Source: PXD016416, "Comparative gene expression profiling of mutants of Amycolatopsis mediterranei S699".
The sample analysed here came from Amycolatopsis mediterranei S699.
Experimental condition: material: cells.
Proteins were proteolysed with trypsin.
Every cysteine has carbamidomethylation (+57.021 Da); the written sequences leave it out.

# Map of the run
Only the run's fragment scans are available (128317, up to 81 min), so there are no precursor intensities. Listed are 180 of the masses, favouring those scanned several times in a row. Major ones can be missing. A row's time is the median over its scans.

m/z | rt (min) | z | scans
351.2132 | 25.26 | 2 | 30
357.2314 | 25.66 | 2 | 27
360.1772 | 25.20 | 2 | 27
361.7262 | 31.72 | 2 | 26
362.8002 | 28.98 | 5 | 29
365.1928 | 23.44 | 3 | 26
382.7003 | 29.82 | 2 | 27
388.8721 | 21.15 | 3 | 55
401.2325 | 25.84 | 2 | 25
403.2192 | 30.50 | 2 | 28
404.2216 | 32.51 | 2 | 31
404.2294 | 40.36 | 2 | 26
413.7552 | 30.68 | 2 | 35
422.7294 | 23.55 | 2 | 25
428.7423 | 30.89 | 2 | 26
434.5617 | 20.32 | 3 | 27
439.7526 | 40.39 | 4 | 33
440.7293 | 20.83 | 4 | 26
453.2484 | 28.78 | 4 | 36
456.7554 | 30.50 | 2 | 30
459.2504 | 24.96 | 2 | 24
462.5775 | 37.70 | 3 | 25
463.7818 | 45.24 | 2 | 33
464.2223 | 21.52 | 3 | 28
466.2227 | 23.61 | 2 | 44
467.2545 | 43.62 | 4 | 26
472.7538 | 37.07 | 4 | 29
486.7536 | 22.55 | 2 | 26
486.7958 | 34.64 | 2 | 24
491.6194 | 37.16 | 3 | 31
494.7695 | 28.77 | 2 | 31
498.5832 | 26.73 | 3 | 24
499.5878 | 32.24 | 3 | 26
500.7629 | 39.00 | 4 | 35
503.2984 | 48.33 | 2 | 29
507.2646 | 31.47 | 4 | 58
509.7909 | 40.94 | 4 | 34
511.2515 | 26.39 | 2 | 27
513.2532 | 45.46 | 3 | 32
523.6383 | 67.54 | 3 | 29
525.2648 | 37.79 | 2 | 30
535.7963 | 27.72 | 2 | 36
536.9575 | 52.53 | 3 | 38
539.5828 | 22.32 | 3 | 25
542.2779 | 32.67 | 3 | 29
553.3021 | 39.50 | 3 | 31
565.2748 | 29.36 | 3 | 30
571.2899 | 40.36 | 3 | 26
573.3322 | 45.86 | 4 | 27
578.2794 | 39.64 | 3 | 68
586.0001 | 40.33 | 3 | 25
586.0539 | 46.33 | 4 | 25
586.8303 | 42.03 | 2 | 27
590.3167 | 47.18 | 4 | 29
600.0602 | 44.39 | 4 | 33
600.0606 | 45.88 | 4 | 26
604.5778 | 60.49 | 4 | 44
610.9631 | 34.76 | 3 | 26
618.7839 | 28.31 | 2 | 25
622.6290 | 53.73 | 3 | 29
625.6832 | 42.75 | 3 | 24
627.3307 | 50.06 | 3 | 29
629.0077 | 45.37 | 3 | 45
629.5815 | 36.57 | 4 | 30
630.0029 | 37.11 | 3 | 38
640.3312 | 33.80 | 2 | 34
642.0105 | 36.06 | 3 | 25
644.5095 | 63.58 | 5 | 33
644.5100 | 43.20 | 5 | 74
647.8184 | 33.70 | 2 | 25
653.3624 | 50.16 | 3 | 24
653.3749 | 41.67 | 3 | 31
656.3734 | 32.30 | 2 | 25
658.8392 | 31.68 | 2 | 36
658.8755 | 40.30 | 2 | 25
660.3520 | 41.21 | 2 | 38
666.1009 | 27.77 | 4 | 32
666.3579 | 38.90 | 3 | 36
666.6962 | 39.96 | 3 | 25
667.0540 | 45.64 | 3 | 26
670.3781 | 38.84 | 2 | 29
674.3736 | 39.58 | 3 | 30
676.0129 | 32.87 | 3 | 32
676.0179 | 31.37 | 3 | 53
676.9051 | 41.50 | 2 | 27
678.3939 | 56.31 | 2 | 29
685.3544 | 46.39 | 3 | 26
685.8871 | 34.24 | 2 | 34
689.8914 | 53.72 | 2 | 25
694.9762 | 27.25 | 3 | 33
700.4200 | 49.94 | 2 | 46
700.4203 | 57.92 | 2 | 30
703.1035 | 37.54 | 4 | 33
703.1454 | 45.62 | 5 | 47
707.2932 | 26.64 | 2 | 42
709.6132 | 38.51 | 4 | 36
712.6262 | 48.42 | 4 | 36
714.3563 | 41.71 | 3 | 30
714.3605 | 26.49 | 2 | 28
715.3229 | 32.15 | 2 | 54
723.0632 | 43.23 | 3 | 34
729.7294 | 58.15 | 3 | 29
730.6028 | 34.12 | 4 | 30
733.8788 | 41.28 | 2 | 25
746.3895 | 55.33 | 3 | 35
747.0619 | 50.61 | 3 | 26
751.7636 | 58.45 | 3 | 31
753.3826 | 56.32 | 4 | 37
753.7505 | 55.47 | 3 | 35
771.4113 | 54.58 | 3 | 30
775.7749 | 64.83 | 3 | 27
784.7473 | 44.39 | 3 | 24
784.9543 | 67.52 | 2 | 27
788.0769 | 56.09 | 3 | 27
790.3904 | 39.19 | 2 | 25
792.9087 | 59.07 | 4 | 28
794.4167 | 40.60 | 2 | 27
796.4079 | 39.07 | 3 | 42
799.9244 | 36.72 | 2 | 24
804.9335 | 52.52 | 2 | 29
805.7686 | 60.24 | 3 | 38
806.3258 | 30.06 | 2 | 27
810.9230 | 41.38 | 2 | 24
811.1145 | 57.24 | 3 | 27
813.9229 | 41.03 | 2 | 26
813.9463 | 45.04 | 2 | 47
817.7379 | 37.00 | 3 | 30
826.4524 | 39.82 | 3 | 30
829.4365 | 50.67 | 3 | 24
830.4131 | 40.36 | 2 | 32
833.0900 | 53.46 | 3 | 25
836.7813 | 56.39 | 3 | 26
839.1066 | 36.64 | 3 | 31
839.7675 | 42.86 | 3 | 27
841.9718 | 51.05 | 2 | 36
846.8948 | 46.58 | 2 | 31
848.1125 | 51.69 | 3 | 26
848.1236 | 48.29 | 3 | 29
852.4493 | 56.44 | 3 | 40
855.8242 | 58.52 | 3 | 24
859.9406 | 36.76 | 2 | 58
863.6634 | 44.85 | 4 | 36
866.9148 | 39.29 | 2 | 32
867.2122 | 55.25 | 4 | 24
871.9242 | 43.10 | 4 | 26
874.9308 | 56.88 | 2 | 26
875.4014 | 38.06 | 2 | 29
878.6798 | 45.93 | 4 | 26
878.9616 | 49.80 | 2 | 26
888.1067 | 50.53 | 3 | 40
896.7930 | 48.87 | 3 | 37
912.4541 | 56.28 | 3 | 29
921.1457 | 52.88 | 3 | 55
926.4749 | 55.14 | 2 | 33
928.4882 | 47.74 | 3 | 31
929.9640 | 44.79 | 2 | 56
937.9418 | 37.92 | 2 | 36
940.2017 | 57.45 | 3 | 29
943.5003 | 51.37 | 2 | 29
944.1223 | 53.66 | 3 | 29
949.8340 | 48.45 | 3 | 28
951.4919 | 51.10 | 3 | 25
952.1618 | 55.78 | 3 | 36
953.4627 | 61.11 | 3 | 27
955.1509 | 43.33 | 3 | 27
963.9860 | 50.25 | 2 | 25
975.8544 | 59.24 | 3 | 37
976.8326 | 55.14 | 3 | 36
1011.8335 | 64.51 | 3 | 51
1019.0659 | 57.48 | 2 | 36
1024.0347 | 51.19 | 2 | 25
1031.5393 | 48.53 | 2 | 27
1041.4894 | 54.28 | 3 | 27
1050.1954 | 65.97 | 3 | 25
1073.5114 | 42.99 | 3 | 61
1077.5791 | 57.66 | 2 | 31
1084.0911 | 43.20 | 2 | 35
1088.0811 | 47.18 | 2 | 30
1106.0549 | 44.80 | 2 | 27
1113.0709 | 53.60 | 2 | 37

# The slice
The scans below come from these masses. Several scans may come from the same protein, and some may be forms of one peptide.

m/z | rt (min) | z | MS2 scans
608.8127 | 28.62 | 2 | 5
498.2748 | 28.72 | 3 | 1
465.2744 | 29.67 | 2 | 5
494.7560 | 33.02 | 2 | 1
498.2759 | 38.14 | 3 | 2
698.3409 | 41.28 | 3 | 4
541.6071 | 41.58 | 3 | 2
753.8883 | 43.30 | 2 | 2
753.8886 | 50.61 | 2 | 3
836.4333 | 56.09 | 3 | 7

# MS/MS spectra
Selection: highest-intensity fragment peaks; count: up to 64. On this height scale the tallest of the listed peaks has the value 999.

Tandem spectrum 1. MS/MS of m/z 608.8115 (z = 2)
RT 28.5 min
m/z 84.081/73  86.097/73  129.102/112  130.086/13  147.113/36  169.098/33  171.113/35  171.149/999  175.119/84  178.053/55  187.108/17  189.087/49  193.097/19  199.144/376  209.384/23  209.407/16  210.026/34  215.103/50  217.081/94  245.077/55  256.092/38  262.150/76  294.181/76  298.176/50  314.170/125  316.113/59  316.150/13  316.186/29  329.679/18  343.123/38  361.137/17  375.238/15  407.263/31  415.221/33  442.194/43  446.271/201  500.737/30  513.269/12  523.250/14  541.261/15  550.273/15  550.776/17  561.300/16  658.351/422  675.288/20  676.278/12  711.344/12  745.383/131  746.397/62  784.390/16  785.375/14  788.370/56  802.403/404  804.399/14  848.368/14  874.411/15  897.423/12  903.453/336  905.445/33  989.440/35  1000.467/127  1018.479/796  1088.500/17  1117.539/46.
ID: VVDTGSPDAISR [99%]
Protein: Betaine-aldehyde dehydrogenase (RAM_13295, A0A9R0NUZ7)
Labelled peaks: 175.119: y_1+ | 262.150: y_2+ | 375.238: y_3+ | 446.271: y_4+ | 561.300: y_5+ | 658.351: y_6+ | 329.679: y_6++ | 745.383: y_7+ | 802.403: y_8+ | 903.453: y_9+ | 1018.479: y_10+ | 1117.539: y_11+ | 199.144: b_2+ | 314.170: b_3+ | 415.221: b_4+ | 784.390: y_8-H2O+ | 785.375: y_8-NH3+ | 1000.467: y_10-H2O+ | 500.737: y_10-H2O++ | 550.273: y_11-H2O++ | 541.261: b_6-H2O+ | 171.149: a_2+ | 187.108: int VD-CO | 189.087: int DT-CO | 215.103: int VD | 217.081: int DT | 316.150: int VDT | 361.137: int DTGS | 86.097: imm L/I | 550.776: y_11-H2O++ M+1

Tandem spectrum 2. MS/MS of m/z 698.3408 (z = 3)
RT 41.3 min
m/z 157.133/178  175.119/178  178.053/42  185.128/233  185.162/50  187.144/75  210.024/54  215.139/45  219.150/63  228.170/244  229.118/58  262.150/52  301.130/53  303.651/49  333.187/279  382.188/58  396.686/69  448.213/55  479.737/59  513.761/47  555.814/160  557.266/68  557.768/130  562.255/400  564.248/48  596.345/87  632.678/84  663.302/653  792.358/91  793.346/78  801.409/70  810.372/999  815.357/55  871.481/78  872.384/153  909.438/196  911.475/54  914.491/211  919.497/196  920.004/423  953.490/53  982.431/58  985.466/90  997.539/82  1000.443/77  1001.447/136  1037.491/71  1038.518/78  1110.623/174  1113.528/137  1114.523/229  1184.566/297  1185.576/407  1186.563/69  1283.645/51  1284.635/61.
ID: IANDTHYGLAGAVFTNDASR [99%]
Protein: Betaine-aldehyde dehydrogenase (RAM_13295, A0A9R0NUZ7)
Labelled peaks: 175.119: y_1+ | 262.150: y_2+ | 333.187: y_3+ | 448.213: y_4+ | 562.255: y_5+ | 663.302: y_6+ | 810.372: y_7+ | 909.438: y_8+ | 1037.491: y_10+ | 185.128: b_2+ | 815.357: b_7+ | 872.384: b_8+ | 985.466: b_9+ | 1113.528: b_11+ | 557.266: b_11++ | 1184.566: b_12+ | 1283.645: b_13+ | 792.358: y_7-H2O+ | 793.346: y_7-NH3+ | 396.686: y_7-H2O++ | 157.133: a_2+ | 301.130: int HY | 1185.576: b_12+ M+1

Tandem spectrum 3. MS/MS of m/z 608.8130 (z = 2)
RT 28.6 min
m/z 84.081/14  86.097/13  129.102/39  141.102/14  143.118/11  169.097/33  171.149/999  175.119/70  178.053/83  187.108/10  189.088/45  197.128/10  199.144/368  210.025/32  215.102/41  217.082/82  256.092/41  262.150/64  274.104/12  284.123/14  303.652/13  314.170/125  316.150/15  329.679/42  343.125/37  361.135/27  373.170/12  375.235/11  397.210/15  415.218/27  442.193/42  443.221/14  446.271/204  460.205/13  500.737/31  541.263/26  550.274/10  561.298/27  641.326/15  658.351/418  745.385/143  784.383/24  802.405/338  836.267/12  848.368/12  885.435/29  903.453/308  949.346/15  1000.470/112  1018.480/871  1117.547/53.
Same precursor as scan 1 and at about the same time. The peaks in common include scan 1's y_5+, y_6+, y_6++, y_7+, y_8+, y_9+, y_10+ and y_11+.
ID: VVDTGSPDAISR [99%]
Protein: Betaine-aldehyde dehydrogenase (RAM_13295, A0A9R0NUZ7)
Labelled peaks: 175.119: y_1+ | 262.150: y_2+ | 375.235: y_3+ | 446.271: y_4+ | 561.298: y_5+ | 658.351: y_6+ | 329.679: y_6++ | 745.385: y_7+ | 802.405: y_8+ | 903.453: y_9+ | 1018.480: y_10+ | 1117.547: y_11+ | 199.144: b_2+ | 314.170: b_3+ | 415.218: b_4+ | 641.326: y_6-NH3+ | 885.435: y_9-H2O+ | 443.221: y_9-H2O++ | 1000.470: y_10-H2O+ | 500.737: y_10-H2O++ | 550.274: y_11-H2O++ | 397.210: b_4-H2O+ | 541.263: b_6-H2O+ | 171.149: a_2+ | 187.108: int VD-CO | 189.088: int DT-CO | 215.102: int VD | 217.082: int DT | 256.092: int DTG-H2O | 274.104: int DTG | 284.123: int PDA | 316.150: int VDT | 361.135: int DTGS | 373.170: int VDTG | 86.097: imm L/I

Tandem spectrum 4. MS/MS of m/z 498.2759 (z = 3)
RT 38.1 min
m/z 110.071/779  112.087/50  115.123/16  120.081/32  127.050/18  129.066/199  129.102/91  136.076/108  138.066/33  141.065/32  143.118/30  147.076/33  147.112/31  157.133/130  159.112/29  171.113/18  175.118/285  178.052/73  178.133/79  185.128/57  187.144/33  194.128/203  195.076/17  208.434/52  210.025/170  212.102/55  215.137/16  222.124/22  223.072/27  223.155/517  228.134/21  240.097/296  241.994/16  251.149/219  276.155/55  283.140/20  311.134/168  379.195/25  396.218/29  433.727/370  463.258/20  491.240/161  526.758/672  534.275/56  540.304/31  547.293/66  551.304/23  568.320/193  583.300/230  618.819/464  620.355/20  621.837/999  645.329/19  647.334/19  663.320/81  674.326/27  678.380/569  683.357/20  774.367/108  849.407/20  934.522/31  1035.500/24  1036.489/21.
ID: HIYQNLRPAPQR [99%]
Protein: Betaine-aldehyde dehydrogenase (RAM_13295, A0A9R0NUZ7)
Labelled peaks: 175.118: y_1+ | 568.320: y_5+ | 540.304: y_9++ | 621.837: y_10++ | 678.380: y_11++ | 251.149: b_2+ | 463.258: b_7++ | 547.293: b_9++ | 934.522: y_8-NH3+ | 223.155: a_2+ | 228.134: int NL | 110.071: imm H | 112.087: imm R-NH3 | 136.076: imm Y

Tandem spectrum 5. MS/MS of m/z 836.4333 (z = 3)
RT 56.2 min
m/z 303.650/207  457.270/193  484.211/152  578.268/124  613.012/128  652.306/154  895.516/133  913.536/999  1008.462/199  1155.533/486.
ID: RPDDPALADGFYYLPTILDQVK [60%]
Protein: Betaine-aldehyde dehydrogenase (RAM_13295, A0A9R0NUZ7), if the peptide is right
Labelled peaks: 913.536: y_8+ | 457.270: y_8++ | 484.211: b_4+ | 652.306: b_6+ | 1008.462: b_10+ | 1155.533: b_11+ | 578.268: b_11++ | 895.516: y_8-H2O+

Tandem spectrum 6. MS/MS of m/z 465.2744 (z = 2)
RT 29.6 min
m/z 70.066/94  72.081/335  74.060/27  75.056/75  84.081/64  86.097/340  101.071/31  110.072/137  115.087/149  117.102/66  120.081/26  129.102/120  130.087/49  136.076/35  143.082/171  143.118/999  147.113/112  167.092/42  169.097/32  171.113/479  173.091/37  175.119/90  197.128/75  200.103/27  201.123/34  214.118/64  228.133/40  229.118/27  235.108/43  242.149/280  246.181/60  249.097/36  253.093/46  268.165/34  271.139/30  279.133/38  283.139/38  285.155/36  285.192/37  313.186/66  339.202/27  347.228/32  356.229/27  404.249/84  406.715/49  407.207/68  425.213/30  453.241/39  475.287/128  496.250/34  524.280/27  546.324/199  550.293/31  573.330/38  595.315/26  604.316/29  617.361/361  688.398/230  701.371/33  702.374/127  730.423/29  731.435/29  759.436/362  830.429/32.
ID: GIAAAAAGTVK [99%]
Protein: Betaine-aldehyde dehydrogenase (RAM_13295, A0A9R0NUZ7)
Labelled peaks: 147.113: y_1+ | 246.181: y_2+ | 347.228: y_3+ | 404.249: y_4+ | 475.287: y_5+ | 546.324: y_6+ | 617.361: y_7+ | 688.398: y_8+ | 759.436: y_9+ | 171.113: b_2+ | 242.149: b_3+ | 313.186: b_4+ | 129.102: y_1-H2O+ | 130.087: y_1-NH3+ | 143.118: a_2+ | 285.192: a_4+ | 115.087: int AA-CO | 143.082: int AA | 200.103: int AAG | 201.123: int TV | 214.118: int AAA | 271.139: int AAAG | 285.155: int AAAA | 72.081: imm V | 74.060: imm T | 84.081: imm K-NH3 | 86.097: imm L/I

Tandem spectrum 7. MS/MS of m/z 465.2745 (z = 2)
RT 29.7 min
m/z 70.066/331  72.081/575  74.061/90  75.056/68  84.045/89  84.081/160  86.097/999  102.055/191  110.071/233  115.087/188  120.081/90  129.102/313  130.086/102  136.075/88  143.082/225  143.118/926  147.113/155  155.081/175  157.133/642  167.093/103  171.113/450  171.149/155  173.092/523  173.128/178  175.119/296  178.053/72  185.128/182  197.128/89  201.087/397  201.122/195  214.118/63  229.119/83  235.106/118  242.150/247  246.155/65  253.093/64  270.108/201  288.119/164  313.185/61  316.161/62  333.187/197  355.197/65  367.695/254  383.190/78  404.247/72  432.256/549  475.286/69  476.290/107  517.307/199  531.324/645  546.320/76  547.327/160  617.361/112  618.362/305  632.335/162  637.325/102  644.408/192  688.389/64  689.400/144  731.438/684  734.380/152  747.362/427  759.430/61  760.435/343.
Same precursor as scan 6 and at about the same time. Shared peaks include scan 6's b_4+, y_1+, y_4+, y_5+, y_6+, y_7+, y_8+ and y_9+.
ID: GIAAAAAGTVK [99%]
Protein: Betaine-aldehyde dehydrogenase (RAM_13295, A0A9R0NUZ7)
Labelled peaks: 147.113: y_1+ | 404.247: y_4+ | 475.286: y_5+ | 546.320: y_6+ | 617.361: y_7+ | 688.389: y_8+ | 759.430: y_9+ | 171.113: b_2+ | 242.150: b_3+ | 313.185: b_4+ | 129.102: y_1-H2O+ | 130.086: y_1-NH3+ | 143.118: a_2+ | 214.118: int AAA | 72.081: imm V | 74.061: imm T | 84.081: imm K-NH3 | 86.097: imm L/I

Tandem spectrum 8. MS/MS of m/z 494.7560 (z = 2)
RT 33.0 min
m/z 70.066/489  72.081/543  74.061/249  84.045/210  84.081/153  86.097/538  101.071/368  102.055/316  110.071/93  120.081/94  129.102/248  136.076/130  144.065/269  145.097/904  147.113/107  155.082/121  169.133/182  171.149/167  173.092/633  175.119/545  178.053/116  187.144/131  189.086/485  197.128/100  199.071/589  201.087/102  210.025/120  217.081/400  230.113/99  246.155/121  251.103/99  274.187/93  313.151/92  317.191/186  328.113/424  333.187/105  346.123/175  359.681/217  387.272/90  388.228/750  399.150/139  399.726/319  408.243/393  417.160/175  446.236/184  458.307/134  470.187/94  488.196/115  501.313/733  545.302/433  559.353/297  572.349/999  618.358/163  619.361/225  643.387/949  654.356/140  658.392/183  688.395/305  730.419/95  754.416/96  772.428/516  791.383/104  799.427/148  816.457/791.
ID: DTEAAIAAAR [99%]
Protein: Betaine-aldehyde dehydrogenase (RAM_13295, A0A9R0NUZ7)
Labelled peaks: 175.119: y_1+ | 246.155: y_2+ | 317.191: y_3+ | 388.228: y_4+ | 501.313: y_5+ | 572.349: y_6+ | 643.387: y_7+ | 772.428: y_8+ | 217.081: b_2+ | 346.123: b_3+ | 417.160: b_4+ | 488.196: b_5+ | 754.416: y_8-H2O+ | 199.071: b_2-H2O+ | 328.113: b_3-H2O+ | 399.150: b_4-H2O+ | 470.187: b_5-H2O+ | 189.086: a_2+ | 201.087: int EA | 74.061: imm T | 84.045: imm E-H2O | 86.097: imm L/I | 102.055: imm E
Likely interfering peptide: TAGTIVAAER (2+, m/z 494.77): 173.092: b_2+ | 230.113: b_3+ | 446.236: y_4+ | 545.302: y_5+ | 816.457: y_8+

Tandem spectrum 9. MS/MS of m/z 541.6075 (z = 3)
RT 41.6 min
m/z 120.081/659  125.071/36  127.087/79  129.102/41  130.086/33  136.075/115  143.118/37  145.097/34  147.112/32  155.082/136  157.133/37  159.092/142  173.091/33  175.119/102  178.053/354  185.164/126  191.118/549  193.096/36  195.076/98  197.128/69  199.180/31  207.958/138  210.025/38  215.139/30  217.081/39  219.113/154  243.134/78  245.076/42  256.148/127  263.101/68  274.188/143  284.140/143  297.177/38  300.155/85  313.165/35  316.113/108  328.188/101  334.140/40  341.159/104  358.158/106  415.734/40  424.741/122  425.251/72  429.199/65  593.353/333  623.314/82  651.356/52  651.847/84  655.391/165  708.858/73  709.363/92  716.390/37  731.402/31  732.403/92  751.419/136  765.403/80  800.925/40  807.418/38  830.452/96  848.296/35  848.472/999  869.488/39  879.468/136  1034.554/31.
ID: AFDTGPWPGTPAHLR [99%]
Protein: Betaine-aldehyde dehydrogenase (RAM_13295, A0A9R0NUZ7)
Labelled peaks: 175.119: y_1+ | 593.353: y_5+ | 297.177: y_5++ | 751.419: y_7+ | 848.472: y_8+ | 424.741: y_8++ | 1034.554: y_9+ | 219.113: b_2+ | 334.140: b_3+ | 415.734: y_8-H2O++ | 191.118: a_2+ | 127.087: int GP-CO | 155.082: int GP | 217.081: int DT | 263.101: int FD | 284.140: int PW | 341.159: int GPW | 120.081: imm F | 159.092: imm W

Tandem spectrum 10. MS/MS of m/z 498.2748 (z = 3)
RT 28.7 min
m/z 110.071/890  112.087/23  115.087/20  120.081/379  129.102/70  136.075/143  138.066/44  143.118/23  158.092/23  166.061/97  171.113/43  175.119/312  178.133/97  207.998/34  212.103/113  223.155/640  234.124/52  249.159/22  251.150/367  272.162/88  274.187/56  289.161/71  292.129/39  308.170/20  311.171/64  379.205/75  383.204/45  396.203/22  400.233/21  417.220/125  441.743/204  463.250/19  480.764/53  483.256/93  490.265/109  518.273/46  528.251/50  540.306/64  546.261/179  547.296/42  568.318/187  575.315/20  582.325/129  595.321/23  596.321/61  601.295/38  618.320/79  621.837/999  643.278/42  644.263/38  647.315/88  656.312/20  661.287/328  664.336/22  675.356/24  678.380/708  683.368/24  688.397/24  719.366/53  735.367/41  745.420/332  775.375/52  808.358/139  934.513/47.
Same precursor as scan 4, but 9 min earlier. Shared peaks include scan 4's b_2+, b_7++, b_9++, y_1+, y_5+, y_9++, y_10++ and y_11++.
ID: HIYQNLRPAPQR [99%]
Protein: Betaine-aldehyde dehydrogenase (RAM_13295, A0A9R0NUZ7)
Labelled peaks: 175.119: y_1+ | 400.233: y_3+ | 568.318: y_5+ | 540.306: y_9++ | 621.837: y_10++ | 678.380: y_11++ | 251.150: b_2+ | 656.312: b_5+ | 463.250: b_7++ | 547.296: b_9++ | 158.092: y_1-NH3+ | 383.204: y_3-NH3+ | 934.513: y_8-NH3+ | 396.203: b_3-H2O+ | 223.155: a_2+ | 292.129: int YQ | 110.071: imm H | 112.087: imm R-NH3 | 136.075: imm Y

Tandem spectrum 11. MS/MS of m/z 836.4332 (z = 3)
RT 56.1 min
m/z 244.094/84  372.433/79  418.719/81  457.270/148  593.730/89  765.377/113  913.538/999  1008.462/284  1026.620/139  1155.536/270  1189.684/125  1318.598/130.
ID: RPDDPALADGFYYLPTILDQVK [90%]
Protein: Betaine-aldehyde dehydrogenase (RAM_13295, A0A9R0NUZ7)
Labelled peaks: 913.538: y_8+ | 457.270: y_8++ | 1026.620: y_9+ | 1189.684: y_10+ | 765.377: b_7+ | 418.719: b_8++ | 1008.462: b_10+ | 1155.536: b_11+ | 1318.598: b_12+ | 244.094: int DQ

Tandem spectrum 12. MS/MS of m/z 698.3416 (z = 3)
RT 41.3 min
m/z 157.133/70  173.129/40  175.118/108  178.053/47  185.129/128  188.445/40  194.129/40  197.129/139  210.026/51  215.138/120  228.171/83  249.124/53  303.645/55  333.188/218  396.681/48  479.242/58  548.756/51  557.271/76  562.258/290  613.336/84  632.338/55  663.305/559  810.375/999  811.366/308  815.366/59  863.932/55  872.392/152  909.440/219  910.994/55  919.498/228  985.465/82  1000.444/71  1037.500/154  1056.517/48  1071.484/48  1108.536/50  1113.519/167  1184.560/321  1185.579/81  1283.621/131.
The same precursor as scan 2 and at about the same time. Recurring here: scan 2's b_13+, y_1+, y_3+, y_5+, y_6+, y_7+, y_8+ and y_10+.
ID: IANDTHYGLAGAVFTNDASR [99%]
Protein: Betaine-aldehyde dehydrogenase (RAM_13295, A0A9R0NUZ7)
Labelled peaks: 175.118: y_1+ | 333.188: y_3+ | 562.258: y_5+ | 663.305: y_6+ | 810.375: y_7+ | 909.440: y_8+ | 1037.500: y_10+ | 1108.536: y_11+ | 185.129: b_2+ | 815.366: b_7+ | 872.392: b_8+ | 985.465: b_9+ | 1056.517: b_10+ | 1113.519: b_11+ | 557.271: b_11++ | 1184.560: b_12+ | 1283.621: b_13+ | 396.681: y_7-H2O++ | 548.756: b_11-NH3++ | 157.133: a_2+ | 249.124: int FT

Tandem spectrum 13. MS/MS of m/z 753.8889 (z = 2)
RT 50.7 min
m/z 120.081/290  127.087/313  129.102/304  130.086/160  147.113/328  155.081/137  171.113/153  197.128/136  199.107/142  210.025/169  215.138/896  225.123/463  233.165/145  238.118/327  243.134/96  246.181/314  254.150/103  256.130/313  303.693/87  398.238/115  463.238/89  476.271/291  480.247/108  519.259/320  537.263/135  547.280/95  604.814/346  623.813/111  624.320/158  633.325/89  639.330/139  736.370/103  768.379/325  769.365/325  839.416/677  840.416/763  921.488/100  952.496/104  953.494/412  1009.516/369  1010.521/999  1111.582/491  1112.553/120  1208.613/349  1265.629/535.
ID: ELGPTGLAEYTEVK [99%]
Protein: Betaine-aldehyde dehydrogenase (RAM_13295, A0A9R0NUZ7)
Labelled peaks: 147.113: y_1+ | 246.181: y_2+ | 476.271: y_4+ | 639.330: y_5+ | 768.379: y_6+ | 839.416: y_7+ | 952.496: y_8+ | 1009.516: y_9+ | 243.134: b_2+ | 129.102: y_1-H2O+ | 130.086: y_1-NH3+ | 547.280: y_10-NH3++ | 623.813: y_12-H2O++ | 225.123: b_2-H2O+ | 480.247: b_5-H2O+ | 537.263: b_6-H2O+ | 215.138: a_2+ | 238.118: int GPT-H2O | 256.130: int GPT | 624.320: y_12-H2O++ M+1

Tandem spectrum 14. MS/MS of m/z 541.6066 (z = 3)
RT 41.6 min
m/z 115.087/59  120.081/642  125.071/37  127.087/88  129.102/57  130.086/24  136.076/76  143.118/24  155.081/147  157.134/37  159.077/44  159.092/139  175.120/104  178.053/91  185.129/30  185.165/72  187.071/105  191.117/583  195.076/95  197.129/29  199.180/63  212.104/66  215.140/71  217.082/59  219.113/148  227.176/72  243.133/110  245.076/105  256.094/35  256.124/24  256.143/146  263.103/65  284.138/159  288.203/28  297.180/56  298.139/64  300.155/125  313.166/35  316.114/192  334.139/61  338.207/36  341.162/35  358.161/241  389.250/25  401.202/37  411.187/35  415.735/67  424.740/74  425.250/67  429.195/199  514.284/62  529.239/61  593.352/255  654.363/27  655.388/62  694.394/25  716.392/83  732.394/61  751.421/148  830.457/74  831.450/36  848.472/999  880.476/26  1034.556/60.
Same precursor as scan 9 and at about the same time. The peaks in common include that scan's b_3+, y_1+, y_5+, y_5++, y_7+, y_8+, y_8++ and y_9+.
ID: AFDTGPWPGTPAHLR [99%]
Protein: Betaine-aldehyde dehydrogenase (RAM_13295, A0A9R0NUZ7)
Labelled peaks: 175.120: y_1+ | 288.203: y_2+ | 593.352: y_5+ | 297.180: y_5++ | 694.394: y_6+ | 751.421: y_7+ | 848.472: y_8+ | 424.740: y_8++ | 1034.556: y_9+ | 219.113: b_2+ | 334.139: b_3+ | 830.457: y_8-H2O+ | 831.450: y_8-NH3+ | 415.735: y_8-H2O++ | 191.117: a_2+ | 127.087: int GP-CO | 155.081: int GP | 159.077: int TG | 217.082: int DT | 256.143: int PW-CO | 263.103: int FD | 284.138: int PW | 341.162: int GPW | 120.081: imm F | 159.092: imm W

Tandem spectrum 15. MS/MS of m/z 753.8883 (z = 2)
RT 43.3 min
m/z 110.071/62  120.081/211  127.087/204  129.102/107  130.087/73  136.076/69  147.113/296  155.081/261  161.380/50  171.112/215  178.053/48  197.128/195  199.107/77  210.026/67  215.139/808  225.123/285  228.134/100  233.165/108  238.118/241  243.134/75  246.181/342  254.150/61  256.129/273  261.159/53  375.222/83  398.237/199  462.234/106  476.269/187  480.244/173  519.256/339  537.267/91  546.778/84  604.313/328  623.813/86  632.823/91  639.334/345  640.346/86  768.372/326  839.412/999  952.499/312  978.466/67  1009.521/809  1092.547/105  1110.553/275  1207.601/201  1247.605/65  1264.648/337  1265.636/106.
Same precursor as scan 13, but 7 min earlier. Shared peaks include that scan's y_1+, y_2+, y_4+, y_5+, y_6+, y_7+, y_8+ and y_9+.
ID: ELGPTGLAEYTEVK [99%]
Protein: Betaine-aldehyde dehydrogenase (RAM_13295, A0A9R0NUZ7)
Labelled peaks: 147.113: y_1+ | 246.181: y_2+ | 375.222: y_3+ | 476.269: y_4+ | 639.334: y_5+ | 768.372: y_6+ | 839.412: y_7+ | 952.499: y_8+ | 1009.521: y_9+ | 1110.553: y_10+ | 604.313: y_11++ | 1264.648: y_12+ | 632.823: y_12++ | 243.134: b_2+ | 129.102: y_1-H2O+ | 130.087: y_1-NH3+ | 1092.547: y_10-H2O+ | 546.778: y_10-H2O++ | 1247.605: y_12-NH3+ | 623.813: y_12-H2O++ | 225.123: b_2-H2O+ | 480.244: b_5-H2O+ | 537.267: b_6-H2O+ | 215.139: a_2+ | 127.087: int GP-CO | 155.081: int GP | 171.112: int LG | 199.107: int PT | 238.118: int GPT-H2O | 256.129: int GPT | 136.076: imm Y

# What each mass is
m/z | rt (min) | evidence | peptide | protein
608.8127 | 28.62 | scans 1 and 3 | VVDTGSPDAISR | Betaine-aldehyde dehydrogenase (A0A9R0NUZ7)
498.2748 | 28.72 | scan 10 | HIYQNLRPAPQR | Betaine-aldehyde dehydrogenase (A0A9R0NUZ7)
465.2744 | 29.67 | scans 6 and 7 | GIAAAAAGTVK | Betaine-aldehyde dehydrogenase (A0A9R0NUZ7)
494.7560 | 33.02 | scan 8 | DTEAAIAAAR | Betaine-aldehyde dehydrogenase (A0A9R0NUZ7)
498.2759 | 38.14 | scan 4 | HIYQNLRPAPQR | Betaine-aldehyde dehydrogenase (A0A9R0NUZ7)
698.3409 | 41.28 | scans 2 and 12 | IANDTHYGLAGAVFTNDASR | Betaine-aldehyde dehydrogenase (A0A9R0NUZ7)
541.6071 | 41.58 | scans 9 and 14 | AFDTGPWPGTPAHLR | Betaine-aldehyde dehydrogenase (A0A9R0NUZ7)
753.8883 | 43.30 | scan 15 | ELGPTGLAEYTEVK | Betaine-aldehyde dehydrogenase (A0A9R0NUZ7)
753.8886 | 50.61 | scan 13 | ELGPTGLAEYTEVK | Betaine-aldehyde dehydrogenase (A0A9R0NUZ7)
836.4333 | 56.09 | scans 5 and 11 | RPDDPALADGFYYLPTILDQVK | Betaine-aldehyde dehydrogenase (A0A9R0NUZ7)

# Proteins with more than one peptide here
- Scans 1, 2, 3, 4, 6, 7, 8, 9, 10, 11, 12, 13, 14 and 15: 8 peptides of Betaine-aldehyde dehydrogenase (RAM_13295, A0A9R0NUZ7). These scans cover residues 40-49, 51-65, 123-134, 233-243, 353-374, 403-422 and 460-485 of its 489 residues. Scan 5 may belong here too.